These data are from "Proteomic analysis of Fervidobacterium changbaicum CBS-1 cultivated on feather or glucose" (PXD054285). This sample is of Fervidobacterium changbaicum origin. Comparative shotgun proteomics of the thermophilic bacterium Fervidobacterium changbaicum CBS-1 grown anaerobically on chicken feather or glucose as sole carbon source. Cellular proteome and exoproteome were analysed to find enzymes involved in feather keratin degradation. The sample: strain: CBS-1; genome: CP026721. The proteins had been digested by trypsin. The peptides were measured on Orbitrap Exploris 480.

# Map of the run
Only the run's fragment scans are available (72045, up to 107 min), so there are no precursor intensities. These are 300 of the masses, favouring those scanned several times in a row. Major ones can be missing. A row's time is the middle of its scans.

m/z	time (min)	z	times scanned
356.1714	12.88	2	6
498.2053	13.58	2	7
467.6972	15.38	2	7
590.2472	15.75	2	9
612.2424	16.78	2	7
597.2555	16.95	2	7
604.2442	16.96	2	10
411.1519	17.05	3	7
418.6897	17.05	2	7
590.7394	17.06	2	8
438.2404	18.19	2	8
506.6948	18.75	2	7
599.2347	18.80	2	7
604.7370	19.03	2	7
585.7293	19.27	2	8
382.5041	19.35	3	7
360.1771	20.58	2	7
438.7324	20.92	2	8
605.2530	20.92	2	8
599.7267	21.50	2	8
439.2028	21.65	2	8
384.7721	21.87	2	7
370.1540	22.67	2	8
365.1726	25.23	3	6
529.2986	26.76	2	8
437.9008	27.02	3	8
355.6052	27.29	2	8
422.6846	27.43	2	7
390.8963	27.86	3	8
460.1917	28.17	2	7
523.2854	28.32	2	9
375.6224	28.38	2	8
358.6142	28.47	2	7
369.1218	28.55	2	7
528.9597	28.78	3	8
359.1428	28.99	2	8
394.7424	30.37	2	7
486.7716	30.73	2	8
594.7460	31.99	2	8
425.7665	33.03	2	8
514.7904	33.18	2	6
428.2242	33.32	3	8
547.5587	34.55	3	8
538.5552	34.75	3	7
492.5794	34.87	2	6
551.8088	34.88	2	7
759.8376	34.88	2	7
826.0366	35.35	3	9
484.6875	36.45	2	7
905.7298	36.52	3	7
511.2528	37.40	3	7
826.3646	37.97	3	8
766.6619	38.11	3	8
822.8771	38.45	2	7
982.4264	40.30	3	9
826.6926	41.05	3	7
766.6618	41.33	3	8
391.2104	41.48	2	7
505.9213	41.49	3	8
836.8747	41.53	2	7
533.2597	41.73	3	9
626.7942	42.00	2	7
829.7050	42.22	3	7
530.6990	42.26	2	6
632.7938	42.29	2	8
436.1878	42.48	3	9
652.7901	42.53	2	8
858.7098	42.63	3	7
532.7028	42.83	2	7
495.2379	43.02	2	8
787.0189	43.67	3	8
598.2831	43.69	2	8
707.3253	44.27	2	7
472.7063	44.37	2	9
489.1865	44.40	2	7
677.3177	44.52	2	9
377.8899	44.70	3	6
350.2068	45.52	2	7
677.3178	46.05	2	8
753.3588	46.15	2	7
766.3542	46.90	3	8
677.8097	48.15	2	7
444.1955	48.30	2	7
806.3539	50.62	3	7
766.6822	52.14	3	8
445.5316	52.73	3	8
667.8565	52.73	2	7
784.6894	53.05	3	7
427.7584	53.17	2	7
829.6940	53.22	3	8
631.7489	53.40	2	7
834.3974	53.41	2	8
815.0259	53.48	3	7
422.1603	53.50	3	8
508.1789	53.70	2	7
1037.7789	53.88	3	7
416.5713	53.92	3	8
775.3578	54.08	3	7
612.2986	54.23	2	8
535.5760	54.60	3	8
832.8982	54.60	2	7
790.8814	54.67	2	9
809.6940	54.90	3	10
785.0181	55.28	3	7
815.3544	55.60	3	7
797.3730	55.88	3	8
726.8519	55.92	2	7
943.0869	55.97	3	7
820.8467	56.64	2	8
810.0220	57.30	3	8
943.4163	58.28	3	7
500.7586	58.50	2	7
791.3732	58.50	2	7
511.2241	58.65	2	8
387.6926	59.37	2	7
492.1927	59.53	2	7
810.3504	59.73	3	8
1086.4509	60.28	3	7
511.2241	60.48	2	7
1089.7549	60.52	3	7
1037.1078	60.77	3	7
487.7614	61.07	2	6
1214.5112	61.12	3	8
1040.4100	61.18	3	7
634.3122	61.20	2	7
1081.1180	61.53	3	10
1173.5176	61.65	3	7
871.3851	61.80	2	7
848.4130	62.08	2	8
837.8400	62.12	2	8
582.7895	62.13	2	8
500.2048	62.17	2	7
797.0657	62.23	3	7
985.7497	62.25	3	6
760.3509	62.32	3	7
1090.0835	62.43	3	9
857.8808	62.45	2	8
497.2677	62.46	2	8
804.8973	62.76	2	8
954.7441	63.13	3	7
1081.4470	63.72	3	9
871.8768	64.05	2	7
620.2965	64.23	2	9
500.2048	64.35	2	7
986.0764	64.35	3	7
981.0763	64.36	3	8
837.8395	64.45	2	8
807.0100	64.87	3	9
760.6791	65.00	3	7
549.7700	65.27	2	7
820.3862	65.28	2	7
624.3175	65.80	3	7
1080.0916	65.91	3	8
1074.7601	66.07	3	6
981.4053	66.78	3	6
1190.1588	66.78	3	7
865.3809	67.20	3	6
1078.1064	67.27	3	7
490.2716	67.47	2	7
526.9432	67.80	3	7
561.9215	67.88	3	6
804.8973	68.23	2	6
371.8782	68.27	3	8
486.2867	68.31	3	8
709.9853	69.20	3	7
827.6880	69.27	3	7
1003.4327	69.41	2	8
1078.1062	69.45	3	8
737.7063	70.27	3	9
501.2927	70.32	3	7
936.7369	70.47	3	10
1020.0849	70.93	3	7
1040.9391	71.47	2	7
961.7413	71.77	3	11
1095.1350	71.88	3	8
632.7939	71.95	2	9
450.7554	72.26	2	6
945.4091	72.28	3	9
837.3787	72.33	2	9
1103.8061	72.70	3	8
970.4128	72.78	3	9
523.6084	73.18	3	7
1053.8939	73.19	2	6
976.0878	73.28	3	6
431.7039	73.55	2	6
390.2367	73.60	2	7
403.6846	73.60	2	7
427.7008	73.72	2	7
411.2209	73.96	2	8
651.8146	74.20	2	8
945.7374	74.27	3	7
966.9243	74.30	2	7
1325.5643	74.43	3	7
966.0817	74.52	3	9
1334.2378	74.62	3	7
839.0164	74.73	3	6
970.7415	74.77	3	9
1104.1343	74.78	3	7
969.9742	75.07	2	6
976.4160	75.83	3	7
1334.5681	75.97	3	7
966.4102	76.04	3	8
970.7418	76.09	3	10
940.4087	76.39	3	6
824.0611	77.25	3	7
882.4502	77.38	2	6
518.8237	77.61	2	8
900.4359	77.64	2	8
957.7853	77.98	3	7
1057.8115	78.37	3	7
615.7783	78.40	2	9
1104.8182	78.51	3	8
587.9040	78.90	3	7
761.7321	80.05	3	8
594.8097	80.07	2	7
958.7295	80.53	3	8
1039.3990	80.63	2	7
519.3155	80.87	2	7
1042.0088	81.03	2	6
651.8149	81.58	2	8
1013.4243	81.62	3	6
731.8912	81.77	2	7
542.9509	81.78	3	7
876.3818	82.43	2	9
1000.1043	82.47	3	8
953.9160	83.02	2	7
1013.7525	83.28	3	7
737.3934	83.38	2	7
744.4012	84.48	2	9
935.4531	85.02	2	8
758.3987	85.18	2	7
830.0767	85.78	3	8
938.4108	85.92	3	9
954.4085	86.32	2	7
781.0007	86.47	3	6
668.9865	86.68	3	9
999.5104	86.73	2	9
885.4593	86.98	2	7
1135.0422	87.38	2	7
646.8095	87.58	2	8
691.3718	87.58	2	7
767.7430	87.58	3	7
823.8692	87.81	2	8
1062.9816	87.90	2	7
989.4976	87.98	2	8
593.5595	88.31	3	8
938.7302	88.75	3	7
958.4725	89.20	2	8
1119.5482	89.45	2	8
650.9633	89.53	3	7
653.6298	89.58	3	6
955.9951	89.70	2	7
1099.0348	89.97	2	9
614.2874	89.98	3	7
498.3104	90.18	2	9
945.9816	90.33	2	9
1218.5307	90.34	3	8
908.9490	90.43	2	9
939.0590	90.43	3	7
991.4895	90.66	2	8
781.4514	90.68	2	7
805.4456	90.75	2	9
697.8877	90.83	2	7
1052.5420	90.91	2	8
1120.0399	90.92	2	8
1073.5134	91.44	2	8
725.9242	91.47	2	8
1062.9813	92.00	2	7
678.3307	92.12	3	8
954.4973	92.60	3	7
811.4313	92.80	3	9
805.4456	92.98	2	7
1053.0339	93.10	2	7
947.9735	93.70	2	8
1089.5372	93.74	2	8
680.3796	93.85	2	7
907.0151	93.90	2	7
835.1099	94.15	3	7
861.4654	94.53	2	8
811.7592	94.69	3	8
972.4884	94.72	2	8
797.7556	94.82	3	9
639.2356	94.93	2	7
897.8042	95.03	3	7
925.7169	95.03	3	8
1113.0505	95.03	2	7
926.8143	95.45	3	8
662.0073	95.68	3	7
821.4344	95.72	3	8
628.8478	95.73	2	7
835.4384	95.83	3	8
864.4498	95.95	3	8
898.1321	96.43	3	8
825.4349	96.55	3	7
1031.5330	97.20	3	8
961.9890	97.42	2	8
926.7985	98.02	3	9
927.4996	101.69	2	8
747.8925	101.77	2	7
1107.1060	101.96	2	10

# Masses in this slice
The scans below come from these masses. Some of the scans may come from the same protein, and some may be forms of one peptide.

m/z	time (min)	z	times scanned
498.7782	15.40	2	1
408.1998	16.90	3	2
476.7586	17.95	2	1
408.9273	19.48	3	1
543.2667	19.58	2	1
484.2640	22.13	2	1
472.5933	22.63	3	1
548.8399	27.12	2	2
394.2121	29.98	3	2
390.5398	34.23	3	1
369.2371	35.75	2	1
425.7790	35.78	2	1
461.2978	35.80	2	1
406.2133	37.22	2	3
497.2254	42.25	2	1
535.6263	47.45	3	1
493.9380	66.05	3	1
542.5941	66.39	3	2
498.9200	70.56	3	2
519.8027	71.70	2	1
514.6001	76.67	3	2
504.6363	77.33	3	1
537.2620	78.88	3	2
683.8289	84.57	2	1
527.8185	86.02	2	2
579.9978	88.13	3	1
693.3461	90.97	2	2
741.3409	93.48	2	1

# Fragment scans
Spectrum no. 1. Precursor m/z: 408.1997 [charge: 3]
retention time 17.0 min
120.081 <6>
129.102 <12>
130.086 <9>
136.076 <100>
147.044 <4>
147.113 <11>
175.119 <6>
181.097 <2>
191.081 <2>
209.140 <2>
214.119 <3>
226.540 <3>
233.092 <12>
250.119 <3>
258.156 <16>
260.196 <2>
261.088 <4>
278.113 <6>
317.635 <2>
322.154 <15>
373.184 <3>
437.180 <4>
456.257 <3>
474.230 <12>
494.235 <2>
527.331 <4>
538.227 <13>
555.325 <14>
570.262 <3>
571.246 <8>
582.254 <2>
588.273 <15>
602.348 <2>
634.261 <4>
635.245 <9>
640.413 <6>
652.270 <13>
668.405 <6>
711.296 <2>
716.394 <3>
Fragment annotation: 175.12: y1 +R, 582.25: y4 +DYE, 711.30: y5 +E, 209.14: a2, 120.08: imm. F, 136.08: imm. Y
Best candidate: HVFKEDYER
Conf.: 90%

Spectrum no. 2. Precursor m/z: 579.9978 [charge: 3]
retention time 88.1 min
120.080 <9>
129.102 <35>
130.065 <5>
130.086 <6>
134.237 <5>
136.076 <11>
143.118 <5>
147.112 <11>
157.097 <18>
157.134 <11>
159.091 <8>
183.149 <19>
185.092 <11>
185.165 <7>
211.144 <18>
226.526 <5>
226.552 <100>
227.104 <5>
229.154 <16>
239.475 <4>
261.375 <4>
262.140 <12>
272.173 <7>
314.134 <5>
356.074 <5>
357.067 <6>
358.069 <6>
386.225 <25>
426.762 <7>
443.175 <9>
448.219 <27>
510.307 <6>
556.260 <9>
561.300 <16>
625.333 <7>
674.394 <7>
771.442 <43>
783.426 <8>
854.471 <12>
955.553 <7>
Fragment annotation: 147.11: y1 +K, 262.14: y2 +D, 448.22: y3 +W, 561.30: y4 +I, 674.39: y5 +L, 771.44: y6 +P, 386.23: y6++, 955.55: y8 +AL, 185.09: b2 +SP, 314.13: b3 +E, 443.18: b4 +E, 556.26: b5 +I, 783.43: b7 +KV, 854.47: b8 +A, 129.10: y1-H2O, 130.09: y1-NH3, 157.10: a2, 183.15: LP-CO internal, 211.14: LP internal, 227.10: PE internal, 510.31: PLIW internal, 625.33: PLIWD internal, 159.09: imm. W
Best candidate: SPEEIKVALPLIWDK
Conf.: 99%

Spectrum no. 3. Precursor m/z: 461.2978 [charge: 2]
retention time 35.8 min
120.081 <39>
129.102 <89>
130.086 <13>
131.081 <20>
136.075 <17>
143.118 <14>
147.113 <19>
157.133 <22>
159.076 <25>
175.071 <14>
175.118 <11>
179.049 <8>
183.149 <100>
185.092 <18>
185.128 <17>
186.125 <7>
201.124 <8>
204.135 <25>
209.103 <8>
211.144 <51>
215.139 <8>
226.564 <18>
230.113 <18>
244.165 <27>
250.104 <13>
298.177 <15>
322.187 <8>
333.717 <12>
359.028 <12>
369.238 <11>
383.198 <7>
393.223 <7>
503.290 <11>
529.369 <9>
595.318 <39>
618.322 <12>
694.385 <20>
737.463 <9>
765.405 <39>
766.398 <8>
Fragment annotation: 147.11: y1 +K, 204.14: y2 +G, 529.37: y5 +ILV, 333.72: y6++ +H, 737.46: y7 +A, 369.24: y7++, 185.13: b2 +AL, 393.22: b4 +AH, 129.10: y1-H2O, 130.09: y1-NH3, 186.13: y2-H2O, 157.13: a2
Best candidate: ALAHILVGK
Conf.: 99%

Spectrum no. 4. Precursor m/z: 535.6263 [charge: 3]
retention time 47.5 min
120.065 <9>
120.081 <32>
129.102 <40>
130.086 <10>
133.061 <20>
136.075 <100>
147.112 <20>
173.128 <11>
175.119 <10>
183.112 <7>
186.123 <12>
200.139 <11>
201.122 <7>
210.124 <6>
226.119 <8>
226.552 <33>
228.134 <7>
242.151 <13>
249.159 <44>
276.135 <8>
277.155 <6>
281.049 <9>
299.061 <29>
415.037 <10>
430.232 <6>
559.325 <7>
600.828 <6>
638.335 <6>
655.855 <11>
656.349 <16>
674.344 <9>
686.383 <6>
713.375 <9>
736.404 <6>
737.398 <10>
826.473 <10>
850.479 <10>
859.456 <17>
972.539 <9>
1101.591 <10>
Fragment annotation: 147.11: y1 +K, 559.33: y5, 674.34: y6 +D, 859.46: y8 +GK, 430.23: y8++, 972.54: y9 +L, 1101.59: y10 +E, 600.83: y11++ +V, 277.16: b2 +YL, 129.10: y1-H2O, 130.09: y1-NH3, 656.35: y6-H2O, 655.86: y12-H2O++, 249.16: a2, 186.12: GK internal, 200.14: QV-CO internal, 228.13: QV internal, 242.15: LQ internal, 136.08: imm. Y
Best candidate: YLQVELGKDGNLQK
Conf.: 99%

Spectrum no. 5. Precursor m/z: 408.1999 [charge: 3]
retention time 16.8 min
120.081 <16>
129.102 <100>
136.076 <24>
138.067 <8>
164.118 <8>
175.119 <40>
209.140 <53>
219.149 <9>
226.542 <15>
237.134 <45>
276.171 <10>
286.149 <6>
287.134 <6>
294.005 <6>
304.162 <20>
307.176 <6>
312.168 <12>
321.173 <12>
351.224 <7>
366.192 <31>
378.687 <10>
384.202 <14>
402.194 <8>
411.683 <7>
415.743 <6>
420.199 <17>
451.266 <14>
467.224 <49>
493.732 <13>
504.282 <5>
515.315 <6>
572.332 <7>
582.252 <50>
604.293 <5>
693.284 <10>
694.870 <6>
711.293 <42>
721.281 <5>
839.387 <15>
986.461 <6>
Same precursor as scan 1 and at about the same time. The peaks in common include scan 1's y1, y4 and y5.
Fragment annotation: 175.12: y1 +R, 304.16: y2 +E, 467.22: y3 +Y, 582.25: y4 +D, 711.29: y5 +E, 839.39: y6 +K, 420.20: y6++, 986.46: y7 +F, 493.73: y7++, 237.13: b2 +HV, 384.20: b3 +F, 321.17: b5++ +KE, 378.69: b6++ +D, 286.15: y2-H2O, 287.13: y2-NH3, 693.28: y5-H2O, 411.68: y6-NH3++, 366.19: b3-H2O, 312.17: b5-H2O++, 209.14: a2, 402.19: precursor-H2O+++, 276.17: FK internal, 504.28: VFKE internal, 120.08: imm. F, 136.08: imm. Y
Best candidate: HVFKEDYER
Conf.: 99%

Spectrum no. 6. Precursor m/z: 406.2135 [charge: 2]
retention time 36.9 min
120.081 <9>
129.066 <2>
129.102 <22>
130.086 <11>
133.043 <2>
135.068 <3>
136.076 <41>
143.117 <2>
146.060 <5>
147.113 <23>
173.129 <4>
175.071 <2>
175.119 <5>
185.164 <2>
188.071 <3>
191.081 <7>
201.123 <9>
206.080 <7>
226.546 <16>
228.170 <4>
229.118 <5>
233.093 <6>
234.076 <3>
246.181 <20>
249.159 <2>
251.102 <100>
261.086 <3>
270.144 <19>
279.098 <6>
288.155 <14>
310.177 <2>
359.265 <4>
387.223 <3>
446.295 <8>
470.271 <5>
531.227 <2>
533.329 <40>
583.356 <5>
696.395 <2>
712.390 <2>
Fragment annotation: 147.11: y1 +K, 246.18: y2 +V, 359.27: y3 +I, 446.30: y4 +S, 533.33: y5 +S, 696.40: y6 +Y, 279.10: b2 +DY, 129.10: y1-H2O, 130.09: y1-NH3, 228.17: y2-H2O, 261.09: b2-H2O, 251.10: a2, 173.13: SI-CO internal, 175.07: SS internal, 201.12: SI internal, 270.14: SSI-H2O internal, 288.16: SSI internal, 387.22: SSIV internal, 136.08: imm. Y
Best candidate: DYSSIVK
Conf.: 99%

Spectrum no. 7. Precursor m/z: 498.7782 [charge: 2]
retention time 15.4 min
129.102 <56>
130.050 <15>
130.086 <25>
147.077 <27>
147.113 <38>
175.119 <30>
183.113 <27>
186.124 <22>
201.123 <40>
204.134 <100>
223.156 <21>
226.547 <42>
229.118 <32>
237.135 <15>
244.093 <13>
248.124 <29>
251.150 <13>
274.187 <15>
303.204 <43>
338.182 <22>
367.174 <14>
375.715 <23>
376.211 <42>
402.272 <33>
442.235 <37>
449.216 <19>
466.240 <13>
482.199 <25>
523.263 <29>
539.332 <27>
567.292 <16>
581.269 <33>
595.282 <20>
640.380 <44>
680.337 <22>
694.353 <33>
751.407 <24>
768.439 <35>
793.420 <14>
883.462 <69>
Fragment annotation: 147.11: y1 +K, 204.13: y2 +G, 303.20: y3 +V, 402.27: y4 +V, 539.33: y5 +H, 640.38: y6 +T, 768.44: y7 +Q, 883.46: y8 +D, 442.24: y8++, 229.12: b2 +LD, 595.28: b5 +QTH, 694.35: b6 +V, 793.42: b7 +V, 129.10: y1-H2O, 130.09: y1-NH3, 186.12: y2-H2O, 751.41: y7-NH3, 375.72: y7-H2O++, 376.21: y7-NH3++, 201.12: a2, 567.29: a5, 237.14: HV internal, 244.09: DQ internal, 338.18: THV internal, 367.17: QTH internal, 466.24: QTHV internal, 482.20: DQTH internal
Best candidate: LDQTHVVGK
Conf.: 99%

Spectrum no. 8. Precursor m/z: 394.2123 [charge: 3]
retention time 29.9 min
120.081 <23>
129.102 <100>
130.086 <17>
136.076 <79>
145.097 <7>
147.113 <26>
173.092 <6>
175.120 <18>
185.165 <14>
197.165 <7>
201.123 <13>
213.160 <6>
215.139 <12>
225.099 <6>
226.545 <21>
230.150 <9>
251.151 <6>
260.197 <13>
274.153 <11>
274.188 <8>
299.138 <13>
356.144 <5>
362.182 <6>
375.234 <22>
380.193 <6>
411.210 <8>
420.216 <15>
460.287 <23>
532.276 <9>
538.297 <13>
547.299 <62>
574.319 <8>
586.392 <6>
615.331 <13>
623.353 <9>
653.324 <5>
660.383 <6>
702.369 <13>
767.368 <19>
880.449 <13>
Fragment annotation: 147.11: y1 +K, 260.20: y2 +I, 615.33: y5 +PEE, 702.37: y6 +S, 420.22: y7++ +H, 129.10: y1-H2O, 130.09: y1-NH3, 411.21: y7-H2O++, 532.28: y9-H2O++, 201.12: a2
Best candidate: VEIHSPEEIK
Conf.: 98%

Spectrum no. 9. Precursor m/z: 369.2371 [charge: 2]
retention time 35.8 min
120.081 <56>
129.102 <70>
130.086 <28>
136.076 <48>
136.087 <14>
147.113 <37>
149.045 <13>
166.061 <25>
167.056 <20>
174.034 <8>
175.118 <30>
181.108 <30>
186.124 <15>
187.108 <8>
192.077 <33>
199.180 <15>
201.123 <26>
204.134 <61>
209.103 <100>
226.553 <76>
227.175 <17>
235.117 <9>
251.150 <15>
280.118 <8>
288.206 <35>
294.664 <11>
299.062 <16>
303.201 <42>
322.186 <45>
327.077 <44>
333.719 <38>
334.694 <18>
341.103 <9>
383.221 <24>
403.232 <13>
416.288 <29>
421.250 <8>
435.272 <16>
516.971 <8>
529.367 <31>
Compared with scan 3, the neutral mass is about 184.12 Da lighter. The peaks in common include that scan's y1, y2, y5 and y6++. Shifted by that mass: that scan's b4 to 209.10 (b2 here).
Fragment annotation: 147.11: y1 +K, 204.13: y2 +G, 303.20: y3 +V, 416.29: y4 +L, 529.37: y5 +I, 333.72: y6++ +H, 209.10: b2 +AH, 322.19: b3 +I, 435.27: b4 +L, 129.10: y1-H2O, 130.09: y1-NH3, 186.12: y2-H2O, 187.11: y2-NH3, 181.11: a2, 199.18: IL-CO internal, 227.18: IL internal, 251.15: HI internal
Best candidate: AHILVGK
Conf.: 99%

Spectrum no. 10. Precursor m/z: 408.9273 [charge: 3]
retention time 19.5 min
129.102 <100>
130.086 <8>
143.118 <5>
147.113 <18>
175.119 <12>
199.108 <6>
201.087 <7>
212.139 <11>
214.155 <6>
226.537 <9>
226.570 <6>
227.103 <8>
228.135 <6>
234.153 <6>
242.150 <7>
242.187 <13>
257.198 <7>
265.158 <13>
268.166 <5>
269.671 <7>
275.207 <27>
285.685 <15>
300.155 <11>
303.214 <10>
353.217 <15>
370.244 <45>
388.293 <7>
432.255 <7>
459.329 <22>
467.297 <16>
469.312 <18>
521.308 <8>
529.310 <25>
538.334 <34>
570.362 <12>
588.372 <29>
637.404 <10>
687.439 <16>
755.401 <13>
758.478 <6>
Fragment annotation: 147.11: y1 +K, 275.21: y2 +K, 388.29: y3 +I, 459.33: y4 +A, 588.37: y5 +E, 687.44: y6 +V, 758.48: y7 +A, 242.19: b2 +KL, 370.24: b3 +Q, 467.30: b4 +P, 234.15: b4++, 538.33: b5 +A, 269.67: b5++, 637.40: b6 +V, 129.10: y1-H2O, 130.09: y1-NH3, 257.20: y2-H2O, 570.36: y5-H2O, 285.69: y5-H2O++, 353.22: b3-NH3, 521.31: b5-NH3, 201.09: EA internal, 214.16: LQ-CO internal, 242.15: LQ internal, 268.17: PAV internal, 300.16: AVE internal
Best candidate: KLQPAVEAIKK
Conf.: 99%
Likely interfering peptide: KVQIPEPEKR, 3+, precursor 408.57. Ions: 175.12: y1, 303.21: y2, 432.26: y3, 469.31: b4, 529.31: y4, 755.40: y6

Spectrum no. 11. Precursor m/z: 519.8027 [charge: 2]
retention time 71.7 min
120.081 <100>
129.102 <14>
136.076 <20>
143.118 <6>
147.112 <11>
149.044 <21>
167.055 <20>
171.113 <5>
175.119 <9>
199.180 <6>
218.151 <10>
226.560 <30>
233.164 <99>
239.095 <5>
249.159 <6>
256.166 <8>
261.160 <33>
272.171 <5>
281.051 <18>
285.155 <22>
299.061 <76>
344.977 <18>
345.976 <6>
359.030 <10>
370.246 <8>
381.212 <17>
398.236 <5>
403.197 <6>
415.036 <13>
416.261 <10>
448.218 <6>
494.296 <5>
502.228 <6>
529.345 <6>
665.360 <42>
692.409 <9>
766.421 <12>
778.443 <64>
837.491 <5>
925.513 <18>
Fragment annotation: 147.11: y1 +K, 218.15: y2 +A, 381.21: y3 +Y, 494.30: y4 +L, 665.36: y6 +GN, 778.44: y7 +L, 925.51: y8 +F, 261.16: b2 +LF, 129.10: y1-H2O, 233.16: a2, 143.12: LG-CO internal, 171.11: LG internal, 285.16: LGN internal, 398.24: LGNL internal, 448.22: GNLY internal, 120.08: imm. F, 136.08: imm. Y
Best candidate: LFLGNLYAK
Conf.: 99%

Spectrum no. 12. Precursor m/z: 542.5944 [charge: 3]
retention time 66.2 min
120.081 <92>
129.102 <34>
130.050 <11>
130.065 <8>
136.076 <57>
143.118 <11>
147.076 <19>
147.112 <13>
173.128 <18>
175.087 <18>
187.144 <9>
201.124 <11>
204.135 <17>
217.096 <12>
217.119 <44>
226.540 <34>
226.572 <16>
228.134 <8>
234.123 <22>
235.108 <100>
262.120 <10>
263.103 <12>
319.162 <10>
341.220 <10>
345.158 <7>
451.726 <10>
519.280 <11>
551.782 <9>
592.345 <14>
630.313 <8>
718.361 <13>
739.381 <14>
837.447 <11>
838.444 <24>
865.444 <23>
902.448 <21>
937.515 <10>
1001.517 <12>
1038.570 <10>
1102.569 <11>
Fragment annotation: 147.11: y1 +K, 592.35: y5, 739.38: y6 +M[+15.9949], 902.45: y7 +Y, 451.73: y7++, 1001.52: y8 +V, 1102.57: y9 +T, 551.78: y9++, 263.10: b2 +DF, 129.10: y1-H2O, 838.44: y7-CH4SO, 937.52: y8-CH4SO, 235.11: a2, 173.13: TV-CO internal, 201.12: TV internal, 234.12: FN-CO internal, 262.12: FN internal, 120.08: imm. F, 136.08: imm. Y
Best candidate: DFNFTVYM[+15.9949]GPYKK
Conf.: 99%

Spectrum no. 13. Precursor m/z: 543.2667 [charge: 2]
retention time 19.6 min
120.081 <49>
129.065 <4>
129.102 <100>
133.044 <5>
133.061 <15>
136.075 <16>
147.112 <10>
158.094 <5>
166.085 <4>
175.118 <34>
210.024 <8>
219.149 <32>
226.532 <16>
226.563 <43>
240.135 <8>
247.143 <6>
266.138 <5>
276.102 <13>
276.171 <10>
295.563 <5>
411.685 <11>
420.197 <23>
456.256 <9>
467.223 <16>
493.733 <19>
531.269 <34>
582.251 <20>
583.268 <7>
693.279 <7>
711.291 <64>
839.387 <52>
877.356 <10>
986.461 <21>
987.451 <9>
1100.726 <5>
Compared with scan 1, the neutral mass is about 137.06 Da lighter. Shared peaks include scan 1's y1, y4 and y5.
Fragment annotation: 175.12: y1 +R, 467.22: y3 +YE, 582.25: y4 +D, 711.29: y5 +E, 839.39: y6 +K, 420.20: y6++, 986.46: y7 +F, 493.73: y7++, 247.14: b2 +VF, 158.09: y1-NH3, 693.28: y5-H2O, 411.69: y6-NH3++, 219.15: a2, 276.17: FK internal, 120.08: imm. F, 136.08: imm. Y
Best candidate: VFKEDYER
Conf.: 99%

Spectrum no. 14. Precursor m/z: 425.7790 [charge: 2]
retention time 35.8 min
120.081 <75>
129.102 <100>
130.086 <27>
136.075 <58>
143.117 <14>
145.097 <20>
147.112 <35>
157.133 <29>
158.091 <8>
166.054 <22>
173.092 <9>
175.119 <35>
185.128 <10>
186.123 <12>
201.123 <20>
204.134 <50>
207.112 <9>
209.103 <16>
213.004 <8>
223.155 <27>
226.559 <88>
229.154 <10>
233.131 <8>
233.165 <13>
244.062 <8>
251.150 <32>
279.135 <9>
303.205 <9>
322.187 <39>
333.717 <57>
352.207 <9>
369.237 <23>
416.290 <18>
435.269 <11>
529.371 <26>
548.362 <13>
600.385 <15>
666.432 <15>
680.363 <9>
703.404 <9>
Compared with scan 3, the neutral mass is about 71.04 Da lighter. The peaks in common include that scan's y1, y2, y5, y6++ and y7++. Moved by the same mass: that scan's b4 to 322.19 (b3 here), y7 to 666.43 (y6 here).
Fragment annotation: 147.11: y1 +K, 204.13: y2 +G, 303.21: y3 +V, 416.29: y4 +L, 529.37: y5 +I, 666.43: y6 +H, 333.72: y6++, 369.24: y7++ +A, 185.13: b2 +LA, 322.19: b3 +H, 435.27: b4 +I, 548.36: b5 +L, 129.10: y1-H2O, 130.09: y1-NH3, 186.12: y2-H2O, 157.13: a2
Best candidate: LAHILVGK
Conf.: 99%

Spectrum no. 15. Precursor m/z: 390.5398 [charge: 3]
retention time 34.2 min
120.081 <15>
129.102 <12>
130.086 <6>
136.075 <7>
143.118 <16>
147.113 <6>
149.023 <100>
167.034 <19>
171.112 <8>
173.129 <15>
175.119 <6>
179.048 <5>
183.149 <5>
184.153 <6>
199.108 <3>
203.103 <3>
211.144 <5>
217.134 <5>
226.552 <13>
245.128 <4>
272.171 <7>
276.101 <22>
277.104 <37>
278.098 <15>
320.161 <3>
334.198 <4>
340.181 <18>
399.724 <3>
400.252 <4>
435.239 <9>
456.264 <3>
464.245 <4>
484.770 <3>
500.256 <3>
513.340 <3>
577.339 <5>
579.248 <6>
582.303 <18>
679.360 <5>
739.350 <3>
Fragment annotation: 175.12: y1 +R, 272.17: y2 +P, 739.35: y6, 500.26: y8++ +LF, 171.11: b2 +GI, 143.12: a2, 120.08: imm. F
Best candidate: GILFNHESPR
Conf.: 50%

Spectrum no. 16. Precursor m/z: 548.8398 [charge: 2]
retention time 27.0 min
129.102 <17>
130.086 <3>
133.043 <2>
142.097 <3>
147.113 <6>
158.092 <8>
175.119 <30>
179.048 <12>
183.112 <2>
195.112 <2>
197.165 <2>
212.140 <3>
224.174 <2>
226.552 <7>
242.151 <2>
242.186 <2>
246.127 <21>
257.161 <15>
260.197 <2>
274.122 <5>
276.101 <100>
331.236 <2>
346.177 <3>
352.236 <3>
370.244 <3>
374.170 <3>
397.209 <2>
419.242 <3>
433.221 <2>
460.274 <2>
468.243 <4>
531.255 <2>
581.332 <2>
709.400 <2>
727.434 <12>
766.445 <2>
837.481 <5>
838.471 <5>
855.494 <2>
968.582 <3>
Against scan 10, the neutral mass is about 128.10 Da lighter. The peaks in common include that scan's b2, b3 and y1. Moved by the same mass: scan 10's y3 to 260.20 (y2 here), y4 to 331.24 (y3 here), y5 to 460.27 (y4 here).
Fragment annotation: 147.11: y1 +K, 260.20: y2 +I, 331.24: y3 +A, 460.27: y4 +E, 727.43: y7 +PAV, 855.49: y8 +Q, 968.58: y9 +L, 242.19: b2 +KL, 370.24: b3 +Q, 766.45: b7, 837.48: b8 +A, 419.24: b8++, 129.10: y1-H2O, 130.09: y1-NH3, 838.47: y8-NH3, 224.17: b2-H2O, 352.24: b3-H2O
Best candidate: KLQPAVEAIK
Conf.: 99%

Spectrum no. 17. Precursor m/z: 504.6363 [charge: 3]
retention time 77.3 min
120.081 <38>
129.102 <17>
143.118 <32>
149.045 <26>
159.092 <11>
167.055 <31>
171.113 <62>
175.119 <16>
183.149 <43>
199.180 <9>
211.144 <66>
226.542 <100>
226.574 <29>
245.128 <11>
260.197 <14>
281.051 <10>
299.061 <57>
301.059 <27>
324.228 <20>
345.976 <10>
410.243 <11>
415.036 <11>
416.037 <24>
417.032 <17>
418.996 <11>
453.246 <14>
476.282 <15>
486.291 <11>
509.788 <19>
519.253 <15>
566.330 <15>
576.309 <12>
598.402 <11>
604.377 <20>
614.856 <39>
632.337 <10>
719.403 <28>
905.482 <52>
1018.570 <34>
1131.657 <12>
Fragment annotation: 175.12: y1 +R, 476.28: y4 +STI, 604.38: y5 +K, 719.40: y6 +D, 905.48: y7 +W, 453.25: y7++, 1018.57: y8 +I, 509.79: y8++, 1131.66: y9 +L, 566.33: y9++, 614.86: y10++ +P, 410.24: y10+++, 171.11: b2 +VA, 143.12: a2, 324.23: LPL internal, 159.09: imm. W
Best candidate: VALPLIWDKSTIR
Conf.: 99%

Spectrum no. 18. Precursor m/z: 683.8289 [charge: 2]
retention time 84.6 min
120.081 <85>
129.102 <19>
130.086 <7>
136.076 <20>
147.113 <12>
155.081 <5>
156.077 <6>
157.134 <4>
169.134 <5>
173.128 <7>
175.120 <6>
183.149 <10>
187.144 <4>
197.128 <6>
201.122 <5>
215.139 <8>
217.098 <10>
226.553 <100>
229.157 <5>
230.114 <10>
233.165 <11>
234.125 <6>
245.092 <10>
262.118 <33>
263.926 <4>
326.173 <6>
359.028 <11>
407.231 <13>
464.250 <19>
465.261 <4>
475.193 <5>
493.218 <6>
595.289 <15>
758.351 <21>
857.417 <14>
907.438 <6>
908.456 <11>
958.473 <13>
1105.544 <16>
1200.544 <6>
Fragment annotation: 147.11: y1 +K, 407.23: y3 +PY, 464.25: y4 +G, 595.29: y5 +M, 758.35: y6 +Y, 857.42: y7 +V, 958.47: y8 +T, 1105.54: y9 +F, 262.12: b2 +FN, 129.10: y1-H2O, 130.09: y1-NH3, 245.09: b2-NH3, 493.22: b4-NH3, 234.13: a2, 155.08: GP internal, 173.13: TV-CO internal, 201.12: TV internal, 120.08: imm. F, 136.08: imm. Y
Best candidate: FNFTVYMGPYK
Conf.: 99%

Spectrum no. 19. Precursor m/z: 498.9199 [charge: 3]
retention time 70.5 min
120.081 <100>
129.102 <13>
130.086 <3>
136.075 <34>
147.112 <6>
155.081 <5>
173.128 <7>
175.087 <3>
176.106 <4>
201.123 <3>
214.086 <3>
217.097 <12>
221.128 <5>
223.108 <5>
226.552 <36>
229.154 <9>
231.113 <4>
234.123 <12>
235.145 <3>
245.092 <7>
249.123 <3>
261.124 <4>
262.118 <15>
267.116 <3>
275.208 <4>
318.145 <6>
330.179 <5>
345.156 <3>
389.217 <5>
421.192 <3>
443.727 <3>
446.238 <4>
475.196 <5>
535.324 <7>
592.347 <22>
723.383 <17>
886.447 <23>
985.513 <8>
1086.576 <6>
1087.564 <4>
Relative to scan 18, this peptide measures about 128.09 Da heavier. The peaks in common include that scan's b2 and y1. Shifted by that mass: that scan's y3 to 535.32 (y4 here), y4 to 592.35 (y5 here), y5 to 723.38 (y6 here), y6 to 886.45 (y7 here), y7 to 985.51 (y8 here).
Fragment annotation: 147.11: y1 +K, 275.21: y2 +K, 535.32: y4 +PY, 592.35: y5 +G, 723.38: y6 +M, 886.45: y7 +Y, 443.73: y7++, 985.51: y8 +V, 1086.58: y9 +T, 262.12: b2 +FN, 129.10: y1-H2O, 130.09: y1-NH3, 245.09: b2-NH3, 234.12: a2, 155.08: GP internal, 173.13: TV-CO internal, 201.12: TV internal, 221.13: FT-CO internal, 231.11: FT-H2O internal, 249.12: FT internal, 261.12: PY internal, 318.15: GPY internal, 389.22: PYK internal, 446.24: GPYK internal, 120.08: imm. F, 136.08: imm. Y
Best candidate: FNFTVYMGPYKK
Conf.: 99%

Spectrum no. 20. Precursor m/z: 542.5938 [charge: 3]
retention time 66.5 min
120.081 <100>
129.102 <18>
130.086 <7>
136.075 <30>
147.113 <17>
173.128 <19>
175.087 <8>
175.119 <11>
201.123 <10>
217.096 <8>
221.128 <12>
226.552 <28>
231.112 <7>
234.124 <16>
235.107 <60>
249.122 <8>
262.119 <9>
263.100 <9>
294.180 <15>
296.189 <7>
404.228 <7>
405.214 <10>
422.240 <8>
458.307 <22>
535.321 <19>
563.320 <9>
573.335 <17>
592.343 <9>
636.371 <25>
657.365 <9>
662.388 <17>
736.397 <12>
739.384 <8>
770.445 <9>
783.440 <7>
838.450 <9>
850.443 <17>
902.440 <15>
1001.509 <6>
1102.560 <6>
The same precursor as scan 12 and at about the same time. Recurring here: scan 12's b2, y1, y5, y6, y7, y8 and y9.
Fragment annotation: 147.11: y1 +K, 535.32: y4 +PYK, 592.34: y5 +G, 739.38: y6 +M[+15.9949], 902.44: y7 +Y, 1001.51: y8 +V, 1102.56: y9 +T, 263.10: b2 +DF, 129.10: y1-H2O, 130.09: y1-NH3, 235.11: a2, 173.13: TV-CO internal, 201.12: TV internal, 221.13: FT-CO internal, 231.11: FT-H2O internal, 234.12: FN-CO internal, 249.12: FT internal, 262.12: FN internal, 120.08: imm. F, 136.08: imm. Y
Best candidate: DFNFTVYM[+15.9949]GPYKK
Conf.: 99%

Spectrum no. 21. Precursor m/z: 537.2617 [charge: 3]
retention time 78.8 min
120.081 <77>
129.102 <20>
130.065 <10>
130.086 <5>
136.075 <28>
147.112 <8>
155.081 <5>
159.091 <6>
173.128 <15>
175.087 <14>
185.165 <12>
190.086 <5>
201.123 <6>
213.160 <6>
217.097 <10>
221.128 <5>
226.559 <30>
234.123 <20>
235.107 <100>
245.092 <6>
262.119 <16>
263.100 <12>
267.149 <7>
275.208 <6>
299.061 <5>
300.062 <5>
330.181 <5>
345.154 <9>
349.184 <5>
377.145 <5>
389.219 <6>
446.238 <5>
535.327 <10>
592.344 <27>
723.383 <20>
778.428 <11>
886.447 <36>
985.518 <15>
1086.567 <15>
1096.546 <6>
Compared with scan 20, this peptide measures about 16.00 Da lighter. Recurring here: scan 20's b2, y1, y4 and y5. Moved by the same mass: that scan's y6 to 723.38, y7 to 886.45, y8 to 985.52, y9 to 1086.57.
Fragment annotation: 147.11: y1 +K, 275.21: y2 +K, 535.33: y4 +PY, 592.34: y5 +G, 723.38: y6 +M, 886.45: y7 +Y, 985.52: y8 +V, 1086.57: y9 +T, 263.10: b2 +DF, 377.15: b3 +N, 129.10: y1-H2O, 130.09: y1-NH3, 245.09: b2-H2O, 235.11: a2, 155.08: GP internal, 173.13: TV-CO internal, 201.12: TV internal, 234.12: FN-CO internal, 262.12: FN internal, 389.22: PYK internal, 446.24: GPYK internal, 120.08: imm. F, 136.08: imm. Y
Best candidate: DFNFTVYMGPYKK
Conf.: 99%

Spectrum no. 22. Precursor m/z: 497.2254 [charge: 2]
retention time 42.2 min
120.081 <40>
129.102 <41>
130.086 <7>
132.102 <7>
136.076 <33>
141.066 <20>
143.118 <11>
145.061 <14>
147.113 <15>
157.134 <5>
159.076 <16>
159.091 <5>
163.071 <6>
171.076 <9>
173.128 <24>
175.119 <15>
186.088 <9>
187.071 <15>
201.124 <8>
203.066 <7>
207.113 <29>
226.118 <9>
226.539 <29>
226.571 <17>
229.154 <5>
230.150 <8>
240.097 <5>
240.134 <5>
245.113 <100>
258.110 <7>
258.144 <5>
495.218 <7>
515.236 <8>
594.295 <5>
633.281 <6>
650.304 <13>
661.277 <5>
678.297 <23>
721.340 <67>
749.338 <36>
Fragment annotation: 245.11: y2 +PE, 515.24: b4, 678.30: b5 +Y, 749.34: b6 +A, 661.28: b5-NH3, 650.30: a5, 721.34: a6, 136.08: imm. Y, 159.09: imm. W
Best candidate: RDWGYAPE
Conf.: 50%

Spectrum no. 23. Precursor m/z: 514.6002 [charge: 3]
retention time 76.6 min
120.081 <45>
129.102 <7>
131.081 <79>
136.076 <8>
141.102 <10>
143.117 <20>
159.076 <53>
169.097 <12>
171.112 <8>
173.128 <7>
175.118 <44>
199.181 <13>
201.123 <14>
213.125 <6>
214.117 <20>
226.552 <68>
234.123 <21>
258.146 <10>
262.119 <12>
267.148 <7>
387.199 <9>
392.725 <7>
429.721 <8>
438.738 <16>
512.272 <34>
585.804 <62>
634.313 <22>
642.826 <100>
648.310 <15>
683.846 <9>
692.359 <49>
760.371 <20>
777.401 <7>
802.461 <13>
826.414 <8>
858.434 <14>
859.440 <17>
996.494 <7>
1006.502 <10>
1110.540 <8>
Fragment annotation: 175.12: y1 +R, 387.20: y3 +PD, 777.40: y6 +SFR, 438.74: y7++ +V, 512.27: y8++ +F, 585.80: y9++ +F, 642.83: y10++ +N, 692.36: y11++ +V, 159.08: b2 +SA, 258.15: b3 +V, 760.37: y6-NH3, 859.44: y7-NH3, 1006.50: y8-NH3, 634.31: y10-NH3++, 683.85: y11-NH3++, 648.31: b6-H2O, 131.08: a2, 143.12: AV-CO internal, 171.11: AV internal, 214.12: VN internal, 234.12: NF-CO internal, 262.12: NF internal, 120.08: imm. F
Best candidate: SAVNFFVSFRPDR
Conf.: 99%

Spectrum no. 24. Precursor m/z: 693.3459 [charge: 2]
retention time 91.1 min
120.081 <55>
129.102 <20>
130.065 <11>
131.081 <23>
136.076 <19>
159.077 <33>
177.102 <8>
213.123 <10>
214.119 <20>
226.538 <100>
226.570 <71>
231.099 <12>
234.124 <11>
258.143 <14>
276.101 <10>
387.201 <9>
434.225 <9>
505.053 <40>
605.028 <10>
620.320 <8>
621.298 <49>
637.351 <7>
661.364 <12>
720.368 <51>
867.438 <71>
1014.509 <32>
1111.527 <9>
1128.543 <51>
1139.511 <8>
Against scan 23, this peptide measures about 156.10 Da lighter. Shared peaks include scan 23's b2 and b3. Moved by the same mass, divided by the ion's charge: that scan's y3 to 231.10 (y2 here), y6 to 621.30 (y5 here), y8++ to 434.23 (y7++ here).
Fragment annotation: 231.10: y2 +PD, 387.20: y3 +R, 621.30: y5 +SF, 720.37: y6 +V, 867.44: y7 +F, 434.23: y7++, 1014.51: y8 +F, 1128.54: y9 +N, 159.08: b2 +SA, 258.14: b3 +V, 1111.53: y9-NH3, 131.08: a2, 214.12: VN internal, 120.08: imm. F
Best candidate: SAVNFFVSFRPD
Conf.: 99%

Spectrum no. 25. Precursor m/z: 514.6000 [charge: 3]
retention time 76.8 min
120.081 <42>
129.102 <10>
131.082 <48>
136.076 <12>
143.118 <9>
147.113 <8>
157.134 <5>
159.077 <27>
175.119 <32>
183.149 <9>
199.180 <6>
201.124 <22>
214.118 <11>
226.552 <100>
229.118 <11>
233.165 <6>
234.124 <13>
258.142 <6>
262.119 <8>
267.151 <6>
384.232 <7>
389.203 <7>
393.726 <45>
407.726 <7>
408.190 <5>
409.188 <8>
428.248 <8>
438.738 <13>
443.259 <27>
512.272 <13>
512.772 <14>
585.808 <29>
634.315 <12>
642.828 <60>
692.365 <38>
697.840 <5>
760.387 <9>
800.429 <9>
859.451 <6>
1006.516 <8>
The same precursor as scan 23 and at about the same time. Recurring here: scan 23's b2, b3, y1, y7++, y8++, y9++, y10++ and y11++.
Fragment annotation: 175.12: y1 +R, 389.20: y6++, 438.74: y7++ +V, 512.27: y8++ +F, 585.81: y9++ +F, 642.83: y10++ +N, 692.37: y11++ +V, 159.08: b2 +SA, 258.14: b3 +V, 1006.52: y8-NH3, 634.32: y10-NH3++, 131.08: a2, 214.12: VN internal, 234.12: NF-CO internal, 262.12: NF internal, 409.19: NFF internal, 120.08: imm. F, 512.77: y8++ isotope
Best candidate: SAVNFFVSFRPDR
Conf.: 99%

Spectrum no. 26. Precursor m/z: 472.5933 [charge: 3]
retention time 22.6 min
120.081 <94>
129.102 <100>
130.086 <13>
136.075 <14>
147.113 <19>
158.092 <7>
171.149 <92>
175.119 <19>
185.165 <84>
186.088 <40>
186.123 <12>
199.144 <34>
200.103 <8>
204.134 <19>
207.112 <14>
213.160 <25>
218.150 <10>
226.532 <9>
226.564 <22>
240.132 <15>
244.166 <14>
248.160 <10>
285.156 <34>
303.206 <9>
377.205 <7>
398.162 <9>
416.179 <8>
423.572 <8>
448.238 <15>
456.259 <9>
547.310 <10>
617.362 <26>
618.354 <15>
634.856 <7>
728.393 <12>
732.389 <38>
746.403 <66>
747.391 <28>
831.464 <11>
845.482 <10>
Compared with scan 7, the neutral mass is about 419.22 Da heavier. Recurring here: scan 7's y1, y2 and y3.
Fragment annotation: 147.11: y1 +K, 204.13: y2 +G, 303.21: y3 +V, 634.86: y12++, 423.57: y12+++, 129.10: y1-H2O, 130.09: y1-NH3, 186.12: y2-H2O, 207.11: a2, 120.08: imm. F
Best candidate: FSGKLDQTHVVGK
Conf.: 85%

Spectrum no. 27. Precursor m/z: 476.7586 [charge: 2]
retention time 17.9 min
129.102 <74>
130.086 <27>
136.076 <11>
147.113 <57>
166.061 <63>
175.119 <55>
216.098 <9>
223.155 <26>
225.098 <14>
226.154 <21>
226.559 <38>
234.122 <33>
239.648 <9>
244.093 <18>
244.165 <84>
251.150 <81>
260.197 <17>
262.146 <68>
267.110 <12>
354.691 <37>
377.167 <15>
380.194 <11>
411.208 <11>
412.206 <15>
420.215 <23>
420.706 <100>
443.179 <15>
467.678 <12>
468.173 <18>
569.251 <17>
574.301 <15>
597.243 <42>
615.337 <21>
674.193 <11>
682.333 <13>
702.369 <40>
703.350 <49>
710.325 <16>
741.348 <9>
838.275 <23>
Relative to scan 8, this peptide measures about 228.11 Da lighter. Recurring here: scan 8's y1, y2, y5, y6 and y7++.
Fragment annotation: 147.11: y1 +K, 260.20: y2 +I, 615.34: y5 +PEE, 702.37: y6 +S, 420.22: y7++ +H, 251.15: b2 +IH, 129.10: y1-H2O, 130.09: y1-NH3, 411.21: y7-H2O++, 223.16: a2, 443.18: SPEE internal
Best candidate: IHSPEEIK
Conf.: 99%

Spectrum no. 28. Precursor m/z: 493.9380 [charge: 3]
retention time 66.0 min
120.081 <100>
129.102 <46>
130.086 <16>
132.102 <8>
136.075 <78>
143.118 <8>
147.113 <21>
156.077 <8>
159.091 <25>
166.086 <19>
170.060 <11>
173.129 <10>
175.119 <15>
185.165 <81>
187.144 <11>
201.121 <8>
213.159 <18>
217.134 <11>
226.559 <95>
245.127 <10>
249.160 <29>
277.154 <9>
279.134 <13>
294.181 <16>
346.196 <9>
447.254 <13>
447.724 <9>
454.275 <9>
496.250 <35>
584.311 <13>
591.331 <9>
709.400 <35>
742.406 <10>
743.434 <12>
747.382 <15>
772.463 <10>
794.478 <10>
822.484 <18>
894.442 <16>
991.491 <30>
Fragment annotation: 147.11: y1 +K, 447.25: y4 +AQT, 584.31: y5 +H, 747.38: y6 +Y, 894.44: y7 +F, 447.72: y7++, 991.49: y8 +P, 496.25: y8++, 213.16: b2 +LV, 129.10: y1-H2O, 130.09: y1-NH3, 185.17: a2, 217.13: PF-CO internal, 245.13: PF internal, 249.16: LY-CO internal, 277.15: LY internal, 120.08: imm. F, 136.08: imm. Y
Best candidate: LVLYPFYHAQTK
Conf.: 99%

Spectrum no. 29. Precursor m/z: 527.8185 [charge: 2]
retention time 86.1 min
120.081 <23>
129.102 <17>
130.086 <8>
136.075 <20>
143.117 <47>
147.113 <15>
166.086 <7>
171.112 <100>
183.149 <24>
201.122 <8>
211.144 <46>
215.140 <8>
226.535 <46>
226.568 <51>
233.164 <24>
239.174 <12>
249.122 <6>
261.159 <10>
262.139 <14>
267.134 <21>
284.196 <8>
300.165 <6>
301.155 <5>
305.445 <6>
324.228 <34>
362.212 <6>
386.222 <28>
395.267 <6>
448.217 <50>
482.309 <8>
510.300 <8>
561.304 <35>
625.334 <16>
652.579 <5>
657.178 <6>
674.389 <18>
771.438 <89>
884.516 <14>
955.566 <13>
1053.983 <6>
Relative to scan 17, this peptide measures about 457.26 Da lighter. Recurring here: that scan's b2. Shifted by that mass: that scan's y5 to 147.11 (y1 here), y6 to 262.14 (y2 here), y7 to 448.22 (y3 here), y8 to 561.30 (y4 here), y9 to 674.39 (y5 here).
Fragment annotation: 147.11: y1 +K, 262.14: y2 +D, 448.22: y3 +W, 561.30: y4 +I, 674.39: y5 +L, 771.44: y6 +P, 386.22: y6++, 884.52: y7 +L, 955.57: y8 +A, 171.11: b2 +VA, 284.20: b3 +L, 129.10: y1-H2O, 130.09: y1-NH3, 143.12: a2, 183.15: LP-CO internal, 211.14: LP internal, 324.23: LPL internal, 395.27: ALPL internal, 625.33: PLIWD internal
Best candidate: VALPLIWDK
Conf.: 99%

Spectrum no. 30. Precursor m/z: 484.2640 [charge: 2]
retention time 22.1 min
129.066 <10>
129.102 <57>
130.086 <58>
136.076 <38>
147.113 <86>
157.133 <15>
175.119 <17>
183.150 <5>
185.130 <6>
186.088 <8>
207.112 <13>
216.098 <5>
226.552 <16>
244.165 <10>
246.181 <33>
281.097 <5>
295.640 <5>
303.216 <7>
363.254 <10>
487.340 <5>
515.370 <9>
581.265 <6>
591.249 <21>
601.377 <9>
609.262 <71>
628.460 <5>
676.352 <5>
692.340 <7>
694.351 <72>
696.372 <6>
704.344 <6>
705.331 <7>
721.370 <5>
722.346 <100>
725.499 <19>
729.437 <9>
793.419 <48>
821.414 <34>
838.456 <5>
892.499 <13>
Fragment annotation: 147.11: y1 +K, 246.18: y2 +V, 609.26: b5, 722.35: b6 +I, 821.41: b7 +V, 129.10: y1-H2O, 130.09: y1-NH3, 591.25: b5-H2O, 581.27: a5, 694.35: a6, 793.42: a7, 136.08: imm. Y
Best candidate: RDYSSIVK
Conf.: 55%

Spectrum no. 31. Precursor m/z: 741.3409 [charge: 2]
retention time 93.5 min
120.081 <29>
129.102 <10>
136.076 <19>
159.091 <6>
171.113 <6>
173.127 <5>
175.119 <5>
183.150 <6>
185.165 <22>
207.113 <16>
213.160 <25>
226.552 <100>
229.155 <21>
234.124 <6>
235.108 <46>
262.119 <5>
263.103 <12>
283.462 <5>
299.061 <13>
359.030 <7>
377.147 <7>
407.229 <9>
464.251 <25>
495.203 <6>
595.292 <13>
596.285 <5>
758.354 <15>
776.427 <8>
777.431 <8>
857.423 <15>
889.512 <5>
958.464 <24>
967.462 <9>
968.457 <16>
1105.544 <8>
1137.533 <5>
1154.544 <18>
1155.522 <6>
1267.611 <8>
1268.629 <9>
Relative to scan 18, this peptide measures about 115.02 Da heavier. The peaks in common include that scan's y3, y4, y5, y6, y7, y8 and y9. Moved by the same mass: that scan's b2 to 377.15 (b3 here).
Fragment annotation: 407.23: y3 +PYK, 464.25: y4 +G, 595.29: y5 +M, 758.35: y6 +Y, 857.42: y7 +V, 958.46: y8 +T, 1105.54: y9 +F, 263.10: b2 +DF, 377.15: b3 +N, 129.10: y1-H2O, 235.11: a2, 120.08: imm. F, 136.08: imm. Y
Best candidate: DFNFTVYMGPYK
Conf.: 99%

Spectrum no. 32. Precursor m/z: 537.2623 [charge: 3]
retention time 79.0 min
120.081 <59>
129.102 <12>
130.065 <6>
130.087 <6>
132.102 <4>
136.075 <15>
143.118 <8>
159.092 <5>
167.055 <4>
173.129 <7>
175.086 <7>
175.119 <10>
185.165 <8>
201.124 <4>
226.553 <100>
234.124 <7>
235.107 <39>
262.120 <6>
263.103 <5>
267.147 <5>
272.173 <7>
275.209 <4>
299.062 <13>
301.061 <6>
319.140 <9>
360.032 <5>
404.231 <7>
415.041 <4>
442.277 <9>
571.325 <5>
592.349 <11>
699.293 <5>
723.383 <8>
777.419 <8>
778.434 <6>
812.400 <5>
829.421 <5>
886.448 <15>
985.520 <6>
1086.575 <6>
The same precursor as scan 21 and at about the same time. Shared peaks include that scan's b2, y2, y5, y6, y7, y8 and y9.
Fragment annotation: 275.21: y2 +KK, 592.35: y5 +GPY, 723.38: y6 +M, 886.45: y7 +Y, 985.52: y8 +V, 1086.58: y9 +T, 263.10: b2 +DF, 129.10: y1-H2O, 130.09: y1-NH3, 235.11: a2, 120.08: imm. F, 136.08: imm. Y
Best candidate: DFNFTVYMGPYKK
Conf.: 99%

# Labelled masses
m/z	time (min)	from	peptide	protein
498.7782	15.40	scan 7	LDQTHVVGK	yidC
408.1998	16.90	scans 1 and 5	HVFKEDYER	yidC
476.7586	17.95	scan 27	IHSPEEIK	yidC
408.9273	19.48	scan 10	KLQPAVEAIKK	yidC
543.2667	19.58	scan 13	VFKEDYER	yidC
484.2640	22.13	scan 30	RDYSSIVK (uncertain)	yidC, if the peptide is right
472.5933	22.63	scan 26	FSGKLDQTHVVGK	yidC
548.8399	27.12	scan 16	KLQPAVEAIK	yidC
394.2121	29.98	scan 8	VEIHSPEEIK	yidC
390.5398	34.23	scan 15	GILFNHESPR (only a guess)	gmd, if the peptide is right
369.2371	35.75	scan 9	AHILVGK	gmd
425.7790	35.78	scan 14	LAHILVGK	gmd
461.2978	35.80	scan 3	ALAHILVGK	gmd
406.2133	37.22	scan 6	DYSSIVK	yidC
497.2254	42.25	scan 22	RDWGYAPE (uncertain)	gmd, if the peptide is right
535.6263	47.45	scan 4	YLQVELGKDGNLQK	yidC
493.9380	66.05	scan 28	LVLYPFYHAQTK	yidC
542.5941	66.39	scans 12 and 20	DFNFTVYM[+15.9949]GPYKK	yidC
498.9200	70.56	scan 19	FNFTVYMGPYKK	yidC
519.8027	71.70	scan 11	LFLGNLYAK	gmd
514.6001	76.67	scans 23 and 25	SAVNFFVSFRPDR	yidC
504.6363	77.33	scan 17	VALPLIWDKSTIR	yidC
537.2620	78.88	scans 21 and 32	DFNFTVYMGPYKK	yidC
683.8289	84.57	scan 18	FNFTVYMGPYK	yidC
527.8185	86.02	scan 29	VALPLIWDK	yidC
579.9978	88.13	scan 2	SPEEIKVALPLIWDK	yidC
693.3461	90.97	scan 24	SAVNFFVSFRPD	yidC
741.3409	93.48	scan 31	DFNFTVYMGPYK	yidC

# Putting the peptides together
- Scans 1, 2, 4, 5, 6, 7, 8, 10, 12, 13, 16, 17, 18, 19, 20, 21, 23, 24, 25, 26, 27, 28, 29, 31 and 32: 20 peptides of Membrane protein insertase YidC (yidC, A0ABX5QRQ3). These scans cover residues 39-52, 133-201, 206-214, 263-274 and 281-291 of its 448 residues. Scan 30 may belong here too.
- Scans 3, 9, 11 and 14: 4 peptides of GDP-mannose 4,6-dehydratase (gmd, A0ABX5QTE7). These scans cover residues 201-209 and 213-221 of its 382 residues. Scans 15 and 22 may belong here too.